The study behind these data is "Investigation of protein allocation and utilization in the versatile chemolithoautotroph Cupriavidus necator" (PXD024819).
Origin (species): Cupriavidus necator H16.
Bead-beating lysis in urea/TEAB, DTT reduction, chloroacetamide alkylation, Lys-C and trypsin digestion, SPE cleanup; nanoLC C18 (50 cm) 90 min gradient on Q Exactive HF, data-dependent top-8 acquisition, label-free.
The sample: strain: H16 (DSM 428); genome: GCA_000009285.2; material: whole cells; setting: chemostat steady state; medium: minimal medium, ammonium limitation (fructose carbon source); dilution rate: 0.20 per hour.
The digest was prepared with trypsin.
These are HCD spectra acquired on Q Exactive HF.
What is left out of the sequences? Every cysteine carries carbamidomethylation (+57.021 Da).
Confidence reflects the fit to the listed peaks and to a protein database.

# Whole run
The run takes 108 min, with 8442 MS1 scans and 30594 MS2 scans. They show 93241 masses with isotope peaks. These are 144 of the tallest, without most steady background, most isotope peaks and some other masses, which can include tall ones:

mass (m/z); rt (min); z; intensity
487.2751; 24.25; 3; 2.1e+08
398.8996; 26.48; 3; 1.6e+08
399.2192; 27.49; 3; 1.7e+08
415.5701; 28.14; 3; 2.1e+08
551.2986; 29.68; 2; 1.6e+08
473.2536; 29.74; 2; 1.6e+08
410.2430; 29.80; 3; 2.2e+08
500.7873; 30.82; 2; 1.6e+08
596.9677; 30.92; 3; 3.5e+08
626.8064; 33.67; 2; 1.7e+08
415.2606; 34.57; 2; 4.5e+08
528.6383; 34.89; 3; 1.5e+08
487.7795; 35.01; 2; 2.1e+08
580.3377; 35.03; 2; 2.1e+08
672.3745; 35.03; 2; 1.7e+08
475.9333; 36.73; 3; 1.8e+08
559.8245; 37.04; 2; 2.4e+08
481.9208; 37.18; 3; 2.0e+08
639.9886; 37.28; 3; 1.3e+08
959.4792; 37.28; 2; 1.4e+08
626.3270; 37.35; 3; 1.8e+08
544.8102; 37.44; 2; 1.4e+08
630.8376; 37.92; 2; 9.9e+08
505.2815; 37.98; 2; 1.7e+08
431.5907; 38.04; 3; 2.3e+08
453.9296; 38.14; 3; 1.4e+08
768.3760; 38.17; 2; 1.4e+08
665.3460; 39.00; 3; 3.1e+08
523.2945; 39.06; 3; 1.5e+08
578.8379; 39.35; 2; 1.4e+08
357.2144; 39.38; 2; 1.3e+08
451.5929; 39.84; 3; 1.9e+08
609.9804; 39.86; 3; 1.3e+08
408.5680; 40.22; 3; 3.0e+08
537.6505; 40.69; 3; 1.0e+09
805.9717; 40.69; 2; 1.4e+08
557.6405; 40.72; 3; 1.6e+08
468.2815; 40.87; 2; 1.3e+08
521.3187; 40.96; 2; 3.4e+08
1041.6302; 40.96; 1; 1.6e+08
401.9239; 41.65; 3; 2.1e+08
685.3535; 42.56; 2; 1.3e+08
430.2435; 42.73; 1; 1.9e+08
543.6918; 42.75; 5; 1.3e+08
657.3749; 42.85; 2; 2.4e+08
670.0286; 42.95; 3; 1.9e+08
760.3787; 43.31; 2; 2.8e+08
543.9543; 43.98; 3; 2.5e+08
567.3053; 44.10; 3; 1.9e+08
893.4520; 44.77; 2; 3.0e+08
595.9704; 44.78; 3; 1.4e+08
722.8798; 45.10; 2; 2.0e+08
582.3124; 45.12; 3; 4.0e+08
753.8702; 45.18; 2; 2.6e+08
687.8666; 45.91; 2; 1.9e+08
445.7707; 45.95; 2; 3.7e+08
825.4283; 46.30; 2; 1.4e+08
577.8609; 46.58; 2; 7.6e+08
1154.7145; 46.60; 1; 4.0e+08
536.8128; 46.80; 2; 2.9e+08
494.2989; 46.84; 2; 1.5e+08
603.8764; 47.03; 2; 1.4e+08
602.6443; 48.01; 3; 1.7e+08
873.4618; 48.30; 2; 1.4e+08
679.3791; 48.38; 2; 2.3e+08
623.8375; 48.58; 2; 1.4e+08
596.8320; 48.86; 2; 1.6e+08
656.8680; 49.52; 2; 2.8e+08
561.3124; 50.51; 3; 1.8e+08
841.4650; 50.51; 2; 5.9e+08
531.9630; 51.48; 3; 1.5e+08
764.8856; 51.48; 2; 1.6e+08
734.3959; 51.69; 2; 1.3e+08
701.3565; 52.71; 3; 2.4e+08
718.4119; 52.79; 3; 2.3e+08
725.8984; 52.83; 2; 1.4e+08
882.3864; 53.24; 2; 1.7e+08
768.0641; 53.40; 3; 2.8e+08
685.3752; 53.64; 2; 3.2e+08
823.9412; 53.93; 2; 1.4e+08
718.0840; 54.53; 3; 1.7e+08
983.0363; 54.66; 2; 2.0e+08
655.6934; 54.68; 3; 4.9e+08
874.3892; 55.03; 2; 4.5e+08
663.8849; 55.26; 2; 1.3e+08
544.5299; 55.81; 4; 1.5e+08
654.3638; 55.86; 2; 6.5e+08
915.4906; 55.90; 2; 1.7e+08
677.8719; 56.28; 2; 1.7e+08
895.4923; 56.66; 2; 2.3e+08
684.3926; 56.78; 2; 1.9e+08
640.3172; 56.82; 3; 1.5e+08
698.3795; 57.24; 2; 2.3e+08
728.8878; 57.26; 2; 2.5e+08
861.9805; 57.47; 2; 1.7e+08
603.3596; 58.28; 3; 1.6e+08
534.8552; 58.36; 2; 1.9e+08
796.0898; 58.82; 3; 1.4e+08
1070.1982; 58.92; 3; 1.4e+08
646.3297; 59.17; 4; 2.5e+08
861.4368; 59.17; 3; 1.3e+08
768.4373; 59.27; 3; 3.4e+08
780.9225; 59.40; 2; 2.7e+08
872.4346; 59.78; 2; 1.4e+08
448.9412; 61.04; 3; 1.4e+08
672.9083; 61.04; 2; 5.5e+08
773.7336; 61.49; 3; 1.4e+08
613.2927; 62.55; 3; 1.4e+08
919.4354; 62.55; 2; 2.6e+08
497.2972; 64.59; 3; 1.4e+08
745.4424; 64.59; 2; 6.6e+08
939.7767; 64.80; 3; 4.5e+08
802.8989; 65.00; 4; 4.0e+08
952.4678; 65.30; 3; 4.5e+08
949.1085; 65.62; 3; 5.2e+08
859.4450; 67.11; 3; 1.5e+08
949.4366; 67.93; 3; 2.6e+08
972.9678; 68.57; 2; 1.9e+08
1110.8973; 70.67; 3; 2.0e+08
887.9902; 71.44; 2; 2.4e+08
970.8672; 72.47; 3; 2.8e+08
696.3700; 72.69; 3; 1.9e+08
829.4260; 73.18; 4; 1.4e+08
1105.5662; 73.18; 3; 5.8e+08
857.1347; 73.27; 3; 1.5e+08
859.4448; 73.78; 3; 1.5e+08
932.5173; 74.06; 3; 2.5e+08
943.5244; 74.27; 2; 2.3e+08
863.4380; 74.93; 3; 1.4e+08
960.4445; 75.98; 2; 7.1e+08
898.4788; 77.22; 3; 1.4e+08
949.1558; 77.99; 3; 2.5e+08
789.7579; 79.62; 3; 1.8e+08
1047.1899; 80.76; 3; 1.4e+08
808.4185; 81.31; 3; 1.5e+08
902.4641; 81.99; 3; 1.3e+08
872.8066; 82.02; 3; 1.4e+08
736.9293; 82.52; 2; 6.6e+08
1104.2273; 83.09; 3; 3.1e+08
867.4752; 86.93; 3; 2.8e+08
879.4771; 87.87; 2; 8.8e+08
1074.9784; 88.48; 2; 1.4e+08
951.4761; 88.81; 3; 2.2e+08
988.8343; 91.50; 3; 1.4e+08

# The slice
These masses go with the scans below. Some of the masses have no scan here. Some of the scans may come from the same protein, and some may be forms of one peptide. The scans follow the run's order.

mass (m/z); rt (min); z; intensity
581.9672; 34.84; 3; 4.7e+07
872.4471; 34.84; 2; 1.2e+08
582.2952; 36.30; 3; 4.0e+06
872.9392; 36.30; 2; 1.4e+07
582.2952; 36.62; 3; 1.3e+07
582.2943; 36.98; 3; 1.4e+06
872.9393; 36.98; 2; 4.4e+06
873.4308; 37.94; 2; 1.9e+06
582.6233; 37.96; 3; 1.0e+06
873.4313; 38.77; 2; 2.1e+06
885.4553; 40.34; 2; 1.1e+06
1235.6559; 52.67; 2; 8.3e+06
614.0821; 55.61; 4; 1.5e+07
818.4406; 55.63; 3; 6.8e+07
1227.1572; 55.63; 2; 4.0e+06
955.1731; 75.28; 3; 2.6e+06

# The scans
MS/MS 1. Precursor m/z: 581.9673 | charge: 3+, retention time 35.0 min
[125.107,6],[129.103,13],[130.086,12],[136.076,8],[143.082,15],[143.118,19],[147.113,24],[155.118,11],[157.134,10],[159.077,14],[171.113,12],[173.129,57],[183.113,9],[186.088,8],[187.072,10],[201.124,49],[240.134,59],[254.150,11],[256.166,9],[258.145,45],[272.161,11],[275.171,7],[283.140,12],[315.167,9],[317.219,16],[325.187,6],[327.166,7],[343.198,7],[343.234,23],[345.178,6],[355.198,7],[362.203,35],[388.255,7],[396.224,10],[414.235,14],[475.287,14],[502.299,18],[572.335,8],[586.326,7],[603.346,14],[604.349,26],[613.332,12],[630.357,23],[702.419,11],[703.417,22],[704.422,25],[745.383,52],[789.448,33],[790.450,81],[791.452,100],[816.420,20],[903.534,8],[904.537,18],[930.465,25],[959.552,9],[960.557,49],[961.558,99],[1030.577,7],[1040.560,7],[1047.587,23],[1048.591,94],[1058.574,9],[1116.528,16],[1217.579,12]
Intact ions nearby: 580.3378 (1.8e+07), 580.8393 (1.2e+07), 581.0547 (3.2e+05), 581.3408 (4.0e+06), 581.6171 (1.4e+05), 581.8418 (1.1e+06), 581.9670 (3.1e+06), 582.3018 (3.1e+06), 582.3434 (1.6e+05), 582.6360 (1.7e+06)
Call: AAISALTGENADQNAGIK, very strong
Annotation: {"y1+ +K": 147.113, "y3+ +GI": 317.219, "y4+ +A": 388.255, "y5+ +N": 502.299, "y6+ +Q": 630.357, "y7+ +D": 745.383, "y8+ +A": 816.420, "y9+ +N": 930.465, "y11+ +GE": 1116.528, "y12+ +T": 1217.579, "b2+ +AA": 143.082, "b3+ +I": 256.166, "b4+ +S": 343.198, "b5+ +A": 414.235, "y1-H2O+": 129.103, "y1-NH3+": 130.086, "y6-NH3+": 613.332, "b4-H2O+": 325.187, "b5-H2O+": 396.224, "internal-AIS-H2O": 254.150, "internal-AIS": 272.161}

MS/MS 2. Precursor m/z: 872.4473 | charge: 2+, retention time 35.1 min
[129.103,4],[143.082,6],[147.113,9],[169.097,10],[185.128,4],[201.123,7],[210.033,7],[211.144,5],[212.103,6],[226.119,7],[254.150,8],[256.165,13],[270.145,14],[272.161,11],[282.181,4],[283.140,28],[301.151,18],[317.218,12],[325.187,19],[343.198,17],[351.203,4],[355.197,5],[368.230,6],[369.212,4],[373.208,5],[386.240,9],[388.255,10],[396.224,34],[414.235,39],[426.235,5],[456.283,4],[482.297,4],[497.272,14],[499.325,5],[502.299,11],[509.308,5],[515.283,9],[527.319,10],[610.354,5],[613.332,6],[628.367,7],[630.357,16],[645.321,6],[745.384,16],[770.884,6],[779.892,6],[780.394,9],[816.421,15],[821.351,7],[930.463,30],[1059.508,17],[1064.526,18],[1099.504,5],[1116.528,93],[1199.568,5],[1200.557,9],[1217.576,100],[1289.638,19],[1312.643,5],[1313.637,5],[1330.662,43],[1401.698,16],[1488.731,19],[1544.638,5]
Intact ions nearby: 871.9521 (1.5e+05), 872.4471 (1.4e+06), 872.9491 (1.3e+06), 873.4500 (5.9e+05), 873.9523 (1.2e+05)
Same neutral mass as scan 1, in a different charge state and at about the same time. Shared peaks include that scan's y4+, y5+, y6+, y7+, y8+, y9+, y11+ and y12+.
Call: AAISALTGENADQNAGIK, very strong
Annotation: {"y1+ +K": 147.113, "y3+ +GI": 317.218, "y4+ +A": 388.255, "y5+ +N": 502.299, "y6+ +Q": 630.357, "y7+ +D": 745.384, "y8+ +A": 816.421, "y9+ +N": 930.463, "y10+ +E": 1059.508, "y11+ +G": 1116.528, "y12+ +T": 1217.576, "y13+ +L": 1330.662, "y14+ +A": 1401.698, "y15+ +S": 1488.731, "b2+ +AA": 143.082, "b3+ +I": 256.165, "b4+ +S": 343.198, "b5+ +A": 414.235, "b6+ +L": 527.319, "b7+ +T": 628.367, "y1-H2O+": 129.103, "y6-NH3+": 613.332, "y11-NH3+": 1099.504, "y12-H2O+": 1199.568, "y12-NH3+": 1200.557, "y13-H2O+": 1312.643, "y13-NH3+": 1313.637, "b4-H2O+": 325.187, "b5-H2O+": 396.224, "b6-H2O+": 509.308, "b7-H2O+": 610.354, "a5+": 386.240, "a6+": 499.325, "internal-AI": 185.128, "internal-IS": 201.123, "internal-AIS-H2O": 254.150, "internal-AIS": 272.161, "internal-SALT": 373.208}

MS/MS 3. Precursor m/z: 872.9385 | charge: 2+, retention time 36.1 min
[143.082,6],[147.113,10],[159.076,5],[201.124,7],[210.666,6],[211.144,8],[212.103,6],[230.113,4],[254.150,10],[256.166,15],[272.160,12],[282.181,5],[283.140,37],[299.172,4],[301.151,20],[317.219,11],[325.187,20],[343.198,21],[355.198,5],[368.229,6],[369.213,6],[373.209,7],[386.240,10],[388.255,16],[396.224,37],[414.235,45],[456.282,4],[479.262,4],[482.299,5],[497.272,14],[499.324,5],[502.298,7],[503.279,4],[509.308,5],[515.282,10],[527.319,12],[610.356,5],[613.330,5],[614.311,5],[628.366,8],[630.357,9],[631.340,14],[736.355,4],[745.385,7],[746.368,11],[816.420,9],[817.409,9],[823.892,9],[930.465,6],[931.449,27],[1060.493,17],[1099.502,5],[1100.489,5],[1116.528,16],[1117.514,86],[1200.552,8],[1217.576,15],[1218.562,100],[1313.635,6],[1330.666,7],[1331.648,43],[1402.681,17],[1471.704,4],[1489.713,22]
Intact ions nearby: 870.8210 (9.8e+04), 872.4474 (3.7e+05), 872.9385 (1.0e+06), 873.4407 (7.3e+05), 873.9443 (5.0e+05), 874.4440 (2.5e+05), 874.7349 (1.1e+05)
Compared with scan 1, the neutral mass is about 0.98 Da heavier. The peaks in common include scan 1's b2+, b3+, b4+, b5+, y1+, y3+ and y4+. Moved by the same mass: scan 1's y5+ to 503.279, y6+ to 631.340, y7+ to 746.368, y8+ to 817.409, y9+ to 931.449.
Call: AAISALTGENADQN(deam)AGIK, moderate; else AAISALTGEN(deam)ADQNAGIK, very weak
Annotation, assuming the first: {"y1+ +K": 147.113, "y3+ +GI": 317.219, "y4+ +A": 388.255, "y5+ +N(deam)": 503.279, "y6+ +Q": 631.340, "y7+ +D": 746.368, "y8+ +A": 817.409, "y9+ +N": 931.449, "y10+ +E": 1060.493, "y11+ +G": 1117.514, "y12+ +T": 1218.562, "y13+ +L": 1331.648, "y14+ +A": 1402.681, "y15+ +S": 1489.713, "b2+ +AA": 143.082, "b3+ +I": 256.166, "b4+ +S": 343.198, "b5+ +A": 414.235, "b6+ +L": 527.319, "b7+ +T": 628.366, "y6-NH3+": 614.311, "y11-H2O+": 1099.502, "y11-NH3+": 1100.489, "y12-H2O+": 1200.552, "y13-H2O+": 1313.635, "y15-H2O+": 1471.704, "y15-H2O++": 736.355, "b4-H2O+": 325.187, "b5-H2O+": 396.224, "b6-H2O+": 509.308, "b7-H2O+": 610.356, "a5+": 386.240, "a6+": 499.324, "internal-SA": 159.076, "internal-IS": 201.124, "internal-AIS-H2O": 254.150, "internal-AIS": 272.160, "internal-SALT": 373.209}

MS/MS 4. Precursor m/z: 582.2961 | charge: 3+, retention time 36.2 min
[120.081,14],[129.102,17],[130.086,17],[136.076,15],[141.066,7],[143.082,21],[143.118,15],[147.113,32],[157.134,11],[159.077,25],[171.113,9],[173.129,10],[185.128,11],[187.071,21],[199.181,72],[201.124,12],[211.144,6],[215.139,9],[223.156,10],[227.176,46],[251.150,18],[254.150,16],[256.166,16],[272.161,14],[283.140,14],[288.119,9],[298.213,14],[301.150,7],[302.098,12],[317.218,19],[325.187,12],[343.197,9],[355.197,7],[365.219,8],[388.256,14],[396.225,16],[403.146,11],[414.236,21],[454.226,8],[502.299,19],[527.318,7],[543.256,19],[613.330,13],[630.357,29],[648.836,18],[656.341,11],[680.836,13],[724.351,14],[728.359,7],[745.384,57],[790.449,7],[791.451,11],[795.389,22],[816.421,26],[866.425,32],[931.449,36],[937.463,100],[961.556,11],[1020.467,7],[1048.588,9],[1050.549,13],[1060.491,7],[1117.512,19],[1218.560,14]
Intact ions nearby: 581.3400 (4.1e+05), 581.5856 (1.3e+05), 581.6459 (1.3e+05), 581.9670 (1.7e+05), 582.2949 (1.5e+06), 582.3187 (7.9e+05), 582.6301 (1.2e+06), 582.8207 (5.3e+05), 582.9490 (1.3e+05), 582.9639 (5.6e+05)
Against scan 1, the neutral mass is about 0.99 Da heavier. Shared peaks include scan 1's b5+, y1+, y3+, y4+, y5+, y6+, y7+ and y8+. Shifted by that mass: that scan's y9+ to 931.449, y11+ to 1117.512, y12+ to 1218.560.
Call: AAISALTGEN(deam)ADQNAGIK, very strong
Annotation: {"y1+ +K": 147.113, "y3+ +GI": 317.218, "y4+ +A": 388.256, "y5+ +N": 502.299, "y6+ +Q": 630.357, "y7+ +D": 745.384, "y8+ +A": 816.421, "y9+ +N(deam)": 931.449, "y10+ +E": 1060.491, "y11+ +G": 1117.512, "y12+ +T": 1218.560, "b2+ +AA": 143.082, "b3+ +I": 256.166, "b4+ +S": 343.197, "b5+ +A": 414.236, "b6+ +L": 527.318, "y1-H2O+": 129.102, "y1-NH3+": 130.086, "y6-NH3+": 613.330, "y7-NH3+": 728.359, "b4-H2O+": 325.187, "b5-H2O+": 396.225, "internal-AIS-H2O": 254.150, "internal-AIS": 272.161, "internal-TGE": 288.119, "internal-GEN(deam)": 302.098, "internal-TGEN(deam)": 403.146}

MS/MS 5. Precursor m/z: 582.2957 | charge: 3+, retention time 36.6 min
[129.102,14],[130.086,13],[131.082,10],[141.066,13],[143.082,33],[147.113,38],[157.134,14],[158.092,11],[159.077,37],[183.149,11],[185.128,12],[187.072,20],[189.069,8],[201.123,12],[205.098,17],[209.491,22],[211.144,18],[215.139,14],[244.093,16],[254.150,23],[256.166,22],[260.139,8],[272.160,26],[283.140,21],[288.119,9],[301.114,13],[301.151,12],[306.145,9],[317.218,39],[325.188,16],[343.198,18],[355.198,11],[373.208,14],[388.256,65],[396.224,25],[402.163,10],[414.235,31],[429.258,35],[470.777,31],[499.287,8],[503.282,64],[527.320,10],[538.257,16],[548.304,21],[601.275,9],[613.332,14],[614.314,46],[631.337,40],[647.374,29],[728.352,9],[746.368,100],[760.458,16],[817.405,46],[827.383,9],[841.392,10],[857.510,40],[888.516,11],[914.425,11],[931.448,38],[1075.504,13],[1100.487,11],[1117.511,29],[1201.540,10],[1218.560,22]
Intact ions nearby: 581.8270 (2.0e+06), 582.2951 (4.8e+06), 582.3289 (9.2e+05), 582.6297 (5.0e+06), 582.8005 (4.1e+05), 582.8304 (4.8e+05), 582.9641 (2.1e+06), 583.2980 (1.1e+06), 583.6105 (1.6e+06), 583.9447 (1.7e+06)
Same precursor as scan 4 and at about the same time. A modification may sit on another residue here, which would move the fragments between the two sites. The peaks in common include scan 4's b5+, b6+, y1+, y3+, y4+, y9+, y11+ and y12+.
Call: AAISALTGENADQN(deam)AGIK, very strong
Annotation: {"y1+ +K": 147.113, "y3+ +GI": 317.218, "y4+ +A": 388.256, "y5+ +N(deam)": 503.282, "y6+ +Q": 631.337, "y7+ +D": 746.368, "y8+ +A": 817.405, "y9+ +N": 931.448, "y11+ +GE": 1117.511, "y12+ +T": 1218.560, "b2+ +AA": 143.082, "b3+ +I": 256.166, "b4+ +S": 343.198, "b5+ +A": 414.235, "b6+ +L": 527.320, "y1-H2O+": 129.102, "y1-NH3+": 130.086, "y6-NH3+": 614.314, "y7-H2O+": 728.352, "y9-NH3+": 914.425, "y11-NH3+": 1100.487, "y12-NH3+": 1201.540, "y12-NH3++": 601.275, "b4-H2O+": 325.188, "b5-H2O+": 396.224, "internal-SA-CO": 131.082, "internal-SA-H2O": 141.066, "internal-AI-CO": 157.134, "internal-SA": 159.077, "internal-AI": 185.128, "internal-GE": 187.072, "internal-IS": 201.123, "internal-LT": 215.139, "internal-EN": 244.093, "internal-AIS-H2O": 254.150, "internal-AIS": 272.160, "internal-TGE": 288.119, "internal-GEN": 301.114, "internal-SALT": 373.208, "internal-TGEN": 402.163}

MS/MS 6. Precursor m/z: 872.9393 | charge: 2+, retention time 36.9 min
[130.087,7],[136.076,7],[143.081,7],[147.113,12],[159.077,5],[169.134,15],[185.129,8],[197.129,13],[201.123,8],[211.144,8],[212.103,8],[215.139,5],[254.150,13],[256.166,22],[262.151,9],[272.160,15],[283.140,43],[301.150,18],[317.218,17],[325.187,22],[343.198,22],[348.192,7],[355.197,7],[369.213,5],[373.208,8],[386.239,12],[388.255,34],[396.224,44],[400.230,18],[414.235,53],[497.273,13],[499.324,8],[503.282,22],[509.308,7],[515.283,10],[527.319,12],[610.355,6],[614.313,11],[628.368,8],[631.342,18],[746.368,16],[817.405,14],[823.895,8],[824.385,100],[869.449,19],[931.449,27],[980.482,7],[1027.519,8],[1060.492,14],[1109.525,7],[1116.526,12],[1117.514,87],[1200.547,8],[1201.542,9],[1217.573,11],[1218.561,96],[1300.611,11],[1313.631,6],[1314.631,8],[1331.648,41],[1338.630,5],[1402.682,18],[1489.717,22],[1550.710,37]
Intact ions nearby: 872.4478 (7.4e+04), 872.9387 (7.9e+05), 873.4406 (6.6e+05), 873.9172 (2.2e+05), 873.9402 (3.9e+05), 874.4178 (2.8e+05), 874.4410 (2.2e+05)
Same neutral mass as scan 5, in a different charge state and at about the same time. The peaks in common include scan 5's y4+, y5+, y6+, y7+, y8+, y9+, y11+ and y12+.
Call: AAISALTGENADQN(deam)AGIK, very strong
Annotation: {"y1+ +K": 147.113, "y3+ +GI": 317.218, "y4+ +A": 388.255, "y5+ +N(deam)": 503.282, "y6+ +Q": 631.342, "y7+ +D": 746.368, "y8+ +A": 817.405, "y9+ +N": 931.449, "y10+ +E": 1060.492, "y11+ +G": 1117.514, "y12+ +T": 1218.561, "y13+ +L": 1331.648, "y14+ +A": 1402.682, "y15+ +S": 1489.717, "b2+ +AA": 143.081, "b3+ +I": 256.166, "b4+ +S": 343.198, "b5+ +A": 414.235, "b6+ +L": 527.319, "b7+ +T": 628.368, "y1-NH3+": 130.087, "y6-NH3+": 614.313, "y12-H2O+": 1200.547, "y12-NH3+": 1201.542, "y13-H2O+": 1313.631, "b4-H2O+": 325.187, "b5-H2O+": 396.224, "b6-H2O+": 509.308, "b7-H2O+": 610.355, "a5+": 386.239, "a6+": 499.324, "internal-SA": 159.077, "internal-AI": 185.129, "internal-LT-H2O": 197.129, "internal-IS": 201.123, "internal-LT": 215.139, "internal-AIS-H2O": 254.150, "internal-AIS": 272.160, "internal-SALT": 373.208, "y13-H2O+ isotope": 1314.631}

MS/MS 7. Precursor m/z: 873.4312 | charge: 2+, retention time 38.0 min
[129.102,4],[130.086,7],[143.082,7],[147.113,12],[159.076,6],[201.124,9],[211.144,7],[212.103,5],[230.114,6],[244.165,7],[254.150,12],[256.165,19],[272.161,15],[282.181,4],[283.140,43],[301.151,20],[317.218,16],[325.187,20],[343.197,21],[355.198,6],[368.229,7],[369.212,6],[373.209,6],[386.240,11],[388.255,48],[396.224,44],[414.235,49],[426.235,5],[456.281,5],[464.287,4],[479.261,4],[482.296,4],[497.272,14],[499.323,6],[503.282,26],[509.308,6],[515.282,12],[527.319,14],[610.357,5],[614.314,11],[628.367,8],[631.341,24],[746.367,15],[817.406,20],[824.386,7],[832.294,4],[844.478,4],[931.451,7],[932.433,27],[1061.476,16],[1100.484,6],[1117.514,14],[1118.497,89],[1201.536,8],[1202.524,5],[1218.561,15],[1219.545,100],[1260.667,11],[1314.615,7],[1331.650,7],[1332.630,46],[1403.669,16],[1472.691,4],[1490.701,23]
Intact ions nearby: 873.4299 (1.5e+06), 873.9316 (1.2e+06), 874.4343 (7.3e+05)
Against scan 4, the neutral mass is about 0.98 Da heavier. The peaks in common include that scan's b2+, b3+, b4+, b5+, b6+, y1+, y3+ and y4+. Moved by the same mass: that scan's y5+ to 503.282, y6+ to 631.341, y7+ to 746.367, y8+ to 817.406, y9+ to 932.433.
Call: AAISALTGEN(deam)ADQN(deam)AGIK, very strong
Annotation: {"y1+ +K": 147.113, "y3+ +GI": 317.218, "y4+ +A": 388.255, "y5+ +N(deam)": 503.282, "y6+ +Q": 631.341, "y7+ +D": 746.367, "y8+ +A": 817.406, "y9+ +N(deam)": 932.433, "y10+ +E": 1061.476, "y11+ +G": 1118.497, "y12+ +T": 1219.545, "y13+ +L": 1332.630, "y14+ +A": 1403.669, "y15+ +S": 1490.701, "b2+ +AA": 143.082, "b3+ +I": 256.165, "b4+ +S": 343.197, "b5+ +A": 414.235, "b6+ +L": 527.319, "b7+ +T": 628.367, "y1-H2O+": 129.102, "y1-NH3+": 130.086, "y6-NH3+": 614.314, "y11-H2O+": 1100.484, "y12-H2O+": 1201.536, "y12-NH3+": 1202.524, "y13-H2O+": 1314.615, "y15-H2O+": 1472.691, "b4-H2O+": 325.187, "b5-H2O+": 396.224, "b6-H2O+": 509.308, "b7-H2O+": 610.357, "a5+": 386.240, "a6+": 499.323, "internal-SA": 159.076, "internal-IS": 201.124, "internal-AIS-H2O": 254.150, "internal-AIS": 272.161, "internal-SALT": 373.209}

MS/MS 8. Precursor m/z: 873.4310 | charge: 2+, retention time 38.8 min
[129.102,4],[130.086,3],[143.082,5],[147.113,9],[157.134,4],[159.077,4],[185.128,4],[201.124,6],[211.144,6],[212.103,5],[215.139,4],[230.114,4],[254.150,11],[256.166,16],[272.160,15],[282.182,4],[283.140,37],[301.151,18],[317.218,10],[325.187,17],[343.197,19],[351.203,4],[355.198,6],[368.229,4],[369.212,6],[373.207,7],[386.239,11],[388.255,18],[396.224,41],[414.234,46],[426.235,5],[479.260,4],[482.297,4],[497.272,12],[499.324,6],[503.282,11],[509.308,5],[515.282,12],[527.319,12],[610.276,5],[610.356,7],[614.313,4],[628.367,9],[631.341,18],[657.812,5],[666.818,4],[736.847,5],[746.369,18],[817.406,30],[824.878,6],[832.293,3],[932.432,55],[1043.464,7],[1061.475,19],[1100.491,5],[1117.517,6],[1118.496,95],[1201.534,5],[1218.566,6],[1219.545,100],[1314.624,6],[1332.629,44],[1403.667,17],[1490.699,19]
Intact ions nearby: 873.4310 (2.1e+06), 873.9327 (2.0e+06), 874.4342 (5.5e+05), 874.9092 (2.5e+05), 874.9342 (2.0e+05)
The same precursor as scan 7. Shared peaks include that scan's y8+, y9+, y10+, y11+, y12+, y13+, y14+ and y15+.
Call: AAISALTGEN(deam)ADQN(deam)AGIK, very strong
Annotation: {"y1+ +K": 147.113, "y3+ +GI": 317.218, "y4+ +A": 388.255, "y5+ +N(deam)": 503.282, "y6+ +Q": 631.341, "y7+ +D": 746.369, "y8+ +A": 817.406, "y9+ +N(deam)": 932.432, "y10+ +E": 1061.475, "y11+ +G": 1118.496, "y12+ +T": 1219.545, "y12++": 610.276, "y13+ +L": 1332.629, "y13++": 666.818, "y14+ +A": 1403.667, "y15+ +S": 1490.699, "b2+ +AA": 143.082, "b3+ +I": 256.166, "b4+ +S": 343.197, "b5+ +A": 414.234, "b6+ +L": 527.319, "b7+ +T": 628.367, "y1-H2O+": 129.102, "y1-NH3+": 130.086, "y6-NH3+": 614.313, "y10-H2O+": 1043.464, "y11-H2O+": 1100.491, "y12-H2O+": 1201.534, "y13-H2O+": 1314.624, "y13-H2O++": 657.812, "y15-H2O++": 736.847, "b4-H2O+": 325.187, "b5-H2O+": 396.224, "b6-H2O+": 509.308, "b7-H2O+": 610.356, "a5+": 386.239, "a6+": 499.324, "internal-AI-CO": 157.134, "internal-SA": 159.077, "internal-AI": 185.128, "internal-IS": 201.124, "internal-LT": 215.139, "internal-AIS-H2O": 254.150, "internal-AIS": 272.160, "internal-SALT": 373.207}

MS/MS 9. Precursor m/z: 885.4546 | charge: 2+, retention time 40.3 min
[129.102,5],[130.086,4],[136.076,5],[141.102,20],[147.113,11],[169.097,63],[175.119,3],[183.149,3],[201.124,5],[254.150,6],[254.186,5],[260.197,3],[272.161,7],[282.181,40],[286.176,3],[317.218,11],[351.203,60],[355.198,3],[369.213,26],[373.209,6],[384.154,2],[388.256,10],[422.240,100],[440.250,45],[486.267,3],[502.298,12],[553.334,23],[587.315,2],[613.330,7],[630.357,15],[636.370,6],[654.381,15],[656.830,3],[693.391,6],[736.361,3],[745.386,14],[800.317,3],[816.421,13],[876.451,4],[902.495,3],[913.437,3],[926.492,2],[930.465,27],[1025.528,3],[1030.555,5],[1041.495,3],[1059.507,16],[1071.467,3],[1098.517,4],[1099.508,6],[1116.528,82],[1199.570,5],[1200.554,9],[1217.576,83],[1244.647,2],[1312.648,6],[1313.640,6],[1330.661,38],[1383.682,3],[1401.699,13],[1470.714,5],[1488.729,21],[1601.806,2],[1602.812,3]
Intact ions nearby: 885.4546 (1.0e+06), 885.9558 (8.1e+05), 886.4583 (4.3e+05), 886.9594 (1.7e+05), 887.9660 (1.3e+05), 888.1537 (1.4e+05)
Against scan 1, the neutral mass is about 26.01 Da heavier. Shared peaks include that scan's y4+, y5+, y6+, y7+, y8+, y9+, y11+ and y12+. Moved by the same mass: scan 1's b2+ to 169.097, b3+ to 282.181, b4+ to 369.213, b5+ to 440.250.
Call: (+26)-AAISALTGENADQNAGIK, strong
Annotation: {"y1+ +K": 147.113, "y2+ +I": 260.197, "y3+ +G": 317.218, "y4+ +A": 388.256, "y5+ +N": 502.298, "y6+ +Q": 630.357, "y7+ +D": 745.386, "y8+ +A": 816.421, "y9+ +N": 930.465, "y10+ +E": 1059.507, "y11+ +G": 1116.528, "y12+ +T": 1217.576, "y13+ +L": 1330.661, "y14+ +A": 1401.699, "y15+ +S": 1488.729, "y16+ +I": 1601.806, "b2+ +(+26)-AA": 169.097, "b3+ +I": 282.181, "b4+ +S": 369.213, "b5+ +A": 440.250, "b6+ +L": 553.334, "b7+ +T": 654.381, "b11+": 1025.528, "y1-H2O+": 129.102, "y1-NH3+": 130.086, "y6-NH3+": 613.330, "y9-NH3+": 913.437, "y10-H2O+": 1041.495, "y11-H2O+": 1098.517, "y11-NH3+": 1099.508, "y12-H2O+": 1199.570, "y12-NH3+": 1200.554, "y13-H2O+": 1312.648, "y13-NH3+": 1313.640, "y13-H2O++": 656.830, "y14-H2O+": 1383.682, "y15-H2O+": 1470.714, "y15-NH3++": 736.361, "b4-H2O+": 351.203, "b5-H2O+": 422.240, "b7-H2O+": 636.370, "b8-H2O+": 693.391, "a2+": 141.102, "a3+": 254.186, "parent-H2O++": 876.451, "internal-IS": 201.124, "internal-AIS-H2O": 254.150, "internal-AIS": 272.161, "internal-ALT": 286.176, "internal-SALT": 373.209, "y16+ isotope": 1602.812}

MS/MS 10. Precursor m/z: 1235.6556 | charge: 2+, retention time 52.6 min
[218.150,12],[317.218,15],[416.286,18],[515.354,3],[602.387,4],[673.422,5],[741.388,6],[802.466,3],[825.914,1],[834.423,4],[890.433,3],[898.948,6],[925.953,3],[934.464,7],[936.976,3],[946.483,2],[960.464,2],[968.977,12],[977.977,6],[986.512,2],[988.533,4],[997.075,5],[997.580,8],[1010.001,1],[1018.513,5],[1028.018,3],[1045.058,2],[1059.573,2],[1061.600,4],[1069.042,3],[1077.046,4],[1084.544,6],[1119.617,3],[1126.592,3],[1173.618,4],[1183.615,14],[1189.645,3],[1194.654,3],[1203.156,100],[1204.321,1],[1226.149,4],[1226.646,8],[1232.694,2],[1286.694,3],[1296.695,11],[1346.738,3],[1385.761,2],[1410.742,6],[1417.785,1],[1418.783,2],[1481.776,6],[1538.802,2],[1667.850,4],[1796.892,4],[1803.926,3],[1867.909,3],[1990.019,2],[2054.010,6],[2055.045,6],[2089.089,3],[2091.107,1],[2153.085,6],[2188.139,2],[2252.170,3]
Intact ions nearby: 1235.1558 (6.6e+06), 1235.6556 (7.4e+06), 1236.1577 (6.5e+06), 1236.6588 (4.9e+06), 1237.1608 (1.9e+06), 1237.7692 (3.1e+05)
Call: AM(ox)EEPLRQIVLNAGEEASVVVAK selected as M+1, very strong
Annotation: {"y2+ +AK": 218.150, "y3+ +V": 317.218, "y4+ +V": 416.286, "y5+ +V": 515.354, "y6+ +S": 602.387, "y7+ +A": 673.422, "y8+ +E": 802.466, "y10+ +GE": 988.533, "y11+ +A": 1059.573, "y12+ +N": 1173.618, "y13+ +L": 1286.694, "y14+ +V": 1385.761, "y19++": 997.075, "y20++ +E": 1061.600, "b9+": 1084.544, "b10+ +V": 1183.615, "b11+ +L": 1296.695, "b12+ +N": 1410.742, "b13+ +A": 1481.776, "b13++": 741.388, "b14+ +G": 1538.802, "b15+ +E": 1667.850, "b15++": 834.423, "b16+ +E": 1796.892, "b16++": 898.948, "b17+ +A": 1867.909, "b17++": 934.464, "b18++ +S": 977.977, "b19+ +V": 2054.010, "b20+ +V": 2153.085, "b20++": 1077.046, "b21+ +V": 2252.170, "b21++": 1126.592, "b10-CH4SO+": 1119.617, "b11-CH4SO+": 1232.694, "b12-CH4SO+": 1346.738, "b13-CH4SO+": 1417.785, "b15-NH3++": 825.914, "b16-NH3++": 890.433, "b17-CH4SO+": 1803.926, "b17-NH3++": 925.953, "b18-H2O++": 968.977, "b19-CH4SO+": 1990.019, "b19-H2O++": 1018.513, "b20-CH4SO+": 2089.089, "parent-CH4SO++": 1203.156, "parent-H2O++": 1226.149, "parent-NH3++": 1226.646, "y19++ isotope": 997.580, "b13-CH4SO+ isotope": 1418.783}

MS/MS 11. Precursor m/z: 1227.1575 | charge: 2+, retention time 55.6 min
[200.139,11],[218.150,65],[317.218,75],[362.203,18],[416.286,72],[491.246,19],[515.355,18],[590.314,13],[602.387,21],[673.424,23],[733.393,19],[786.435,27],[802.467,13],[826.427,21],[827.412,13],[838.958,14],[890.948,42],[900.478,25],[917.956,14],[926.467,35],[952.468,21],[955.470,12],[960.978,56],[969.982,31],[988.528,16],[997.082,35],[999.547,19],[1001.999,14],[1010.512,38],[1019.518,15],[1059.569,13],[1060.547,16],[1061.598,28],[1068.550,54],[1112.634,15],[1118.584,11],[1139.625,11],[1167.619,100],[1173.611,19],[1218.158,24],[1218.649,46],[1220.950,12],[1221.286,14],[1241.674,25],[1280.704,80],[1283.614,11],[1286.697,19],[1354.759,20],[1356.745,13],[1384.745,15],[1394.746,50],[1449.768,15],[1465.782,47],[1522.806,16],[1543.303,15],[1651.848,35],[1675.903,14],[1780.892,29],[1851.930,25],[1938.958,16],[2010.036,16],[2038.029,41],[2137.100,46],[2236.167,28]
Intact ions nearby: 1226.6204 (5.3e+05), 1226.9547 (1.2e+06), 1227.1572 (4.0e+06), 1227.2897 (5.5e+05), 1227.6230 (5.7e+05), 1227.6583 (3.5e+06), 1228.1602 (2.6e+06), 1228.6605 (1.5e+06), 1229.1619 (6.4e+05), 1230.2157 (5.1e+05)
Call: AMEEPLRQIVLNAGEEASVVVAK, very strong
Annotation: {"y2+ +AK": 218.150, "y3+ +V": 317.218, "y4+ +V": 416.286, "y5+ +V": 515.355, "y6+ +S": 602.387, "y7+ +A": 673.424, "y8+ +E": 802.467, "y10+ +GE": 988.528, "y11+ +A": 1059.569, "y12+ +N": 1173.611, "y13+ +L": 1286.697, "y19++": 997.082, "y20++ +E": 1061.598, "b7+": 827.412, "b8+ +Q": 955.470, "b9+ +I": 1068.550, "b10+ +V": 1167.619, "b11+ +L": 1280.704, "b12+ +N": 1394.746, "b13+ +A": 1465.782, "b13++": 733.393, "b14+ +G": 1522.806, "b15+ +E": 1651.848, "b15++": 826.427, "b16+ +E": 1780.892, "b16++": 890.948, "b17+ +A": 1851.930, "b17++": 926.467, "b18+ +S": 1938.958, "b18++": 969.982, "b19+ +V": 2038.029, "b19++": 1019.518, "b20+ +V": 2137.100, "b21+ +V": 2236.167, "b21++": 1118.584, "y2-H2O+": 200.139, "b17-NH3++": 917.956, "b18-H2O++": 960.978, "b19-H2O++": 1010.512, "b20-NH3++": 1060.547, "a10+": 1139.625, "a19+": 2010.036, "parent-H2O++": 1218.158, "parent-NH3++": 1218.649}

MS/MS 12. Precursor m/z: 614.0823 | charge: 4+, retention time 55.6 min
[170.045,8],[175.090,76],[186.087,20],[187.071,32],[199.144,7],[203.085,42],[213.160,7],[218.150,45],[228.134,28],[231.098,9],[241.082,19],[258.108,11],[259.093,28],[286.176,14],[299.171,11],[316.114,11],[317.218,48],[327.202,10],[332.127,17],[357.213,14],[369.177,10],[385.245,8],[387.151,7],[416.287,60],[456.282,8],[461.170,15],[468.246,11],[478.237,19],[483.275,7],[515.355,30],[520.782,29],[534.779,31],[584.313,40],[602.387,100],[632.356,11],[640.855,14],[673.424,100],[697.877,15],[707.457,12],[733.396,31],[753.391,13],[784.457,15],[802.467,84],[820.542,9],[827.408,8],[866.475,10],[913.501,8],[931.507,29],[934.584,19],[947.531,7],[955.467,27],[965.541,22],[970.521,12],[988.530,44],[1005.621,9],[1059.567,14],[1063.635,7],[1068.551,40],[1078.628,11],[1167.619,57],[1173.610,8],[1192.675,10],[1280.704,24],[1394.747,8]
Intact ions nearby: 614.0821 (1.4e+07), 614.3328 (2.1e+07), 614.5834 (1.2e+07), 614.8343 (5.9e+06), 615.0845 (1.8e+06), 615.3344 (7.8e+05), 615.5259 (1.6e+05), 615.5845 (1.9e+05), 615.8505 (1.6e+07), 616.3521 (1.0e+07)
The same neutral mass as scan 11, at another charge and at about the same time. Recurring here: that scan's y4+, y5+, y6+, y7+, y8+, y10+, y11+ and y12+.
Call: AMEEPLRQIVLNAGEEASVVVAK, very strong
Annotation: {"y2+ +AK": 218.150, "y3+ +V": 317.218, "y4+ +V": 416.287, "y5+ +V": 515.355, "y6+ +S": 602.387, "y7+ +A": 673.424, "y8+ +E": 802.467, "y9+ +E": 931.507, "y10+ +G": 988.530, "y11+ +A": 1059.567, "y12+ +N": 1173.610, "b2+ +AM": 203.085, "b3+ +E": 332.127, "b4+ +E": 461.170, "b7+ +PLR": 827.408, "b8+ +Q": 955.467, "b8++": 478.237, "b9+ +I": 1068.551, "b9++": 534.779, "b10+ +V": 1167.619, "b10++": 584.313, "b11+ +L": 1280.704, "b11++": 640.855, "b12+ +N": 1394.747, "b12++": 697.877, "b13++ +A": 733.396, "y8-H2O+": 784.457, "y9-H2O+": 913.501, "y10-H2O+": 970.521, "b14-NH3++": 753.391, "a2+": 175.090, "internal-NA": 186.087, "internal-GE": 187.071, "internal-VV": 199.144, "internal-IV": 213.160, "internal-LN": 228.134, "internal-EE-CO": 231.098, "internal-EE-H2O": 241.082, "internal-AGE": 258.108, "internal-EE": 259.093, "internal-SVV": 286.176, "internal-LNA": 299.171, "internal-GEE": 316.114, "internal-VLN": 327.202, "internal-ASVV": 357.213, "internal-SVVV": 385.245, "internal-AGEE": 387.151, "internal-PLRQIV": 707.457}

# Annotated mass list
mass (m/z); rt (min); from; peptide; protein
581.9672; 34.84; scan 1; AAISALTGENADQNAGIK; groEL
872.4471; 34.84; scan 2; AAISALTGENADQNAGIK; groEL
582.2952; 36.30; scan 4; AAISALTGEN(deam)ADQNAGIK; groEL
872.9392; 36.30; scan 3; AAISALTGENADQN(deam)AGIK (site uncertain); groEL
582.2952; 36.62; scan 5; AAISALTGENADQN(deam)AGIK; groEL
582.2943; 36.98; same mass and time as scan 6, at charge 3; AAISALTGENADQN(deam)AGIK; groEL
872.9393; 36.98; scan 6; AAISALTGENADQN(deam)AGIK; groEL
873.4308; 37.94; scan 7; AAISALTGEN(deam)ADQN(deam)AGIK; groEL
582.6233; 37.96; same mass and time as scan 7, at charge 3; AAISALTGEN(deam)ADQN(deam)AGIK; groEL
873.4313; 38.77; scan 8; AAISALTGEN(deam)ADQN(deam)AGIK; groEL
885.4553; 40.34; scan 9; (+26)-AAISALTGENADQNAGIK; groEL
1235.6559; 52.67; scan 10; AM(ox)EEPLRQIVLNAGEEASVVVAK selected as M+1; groEL
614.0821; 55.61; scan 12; AMEEPLRQIVLNAGEEASVVVAK; groEL
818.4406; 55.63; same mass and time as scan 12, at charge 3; AMEEPLRQIVLNAGEEASVVVAK; groEL
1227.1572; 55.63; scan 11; AMEEPLRQIVLNAGEEASVVVAK; groEL
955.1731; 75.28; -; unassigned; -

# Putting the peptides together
- Scans 1, 2, 3, 4, 5, 6, 7, 8, 9, 10, 11 and 12: 2 peptides of Chaperonin GroEL (groEL, Q0KDR7). These scans cover residues 424-441 and 446-468 of its 547 residues.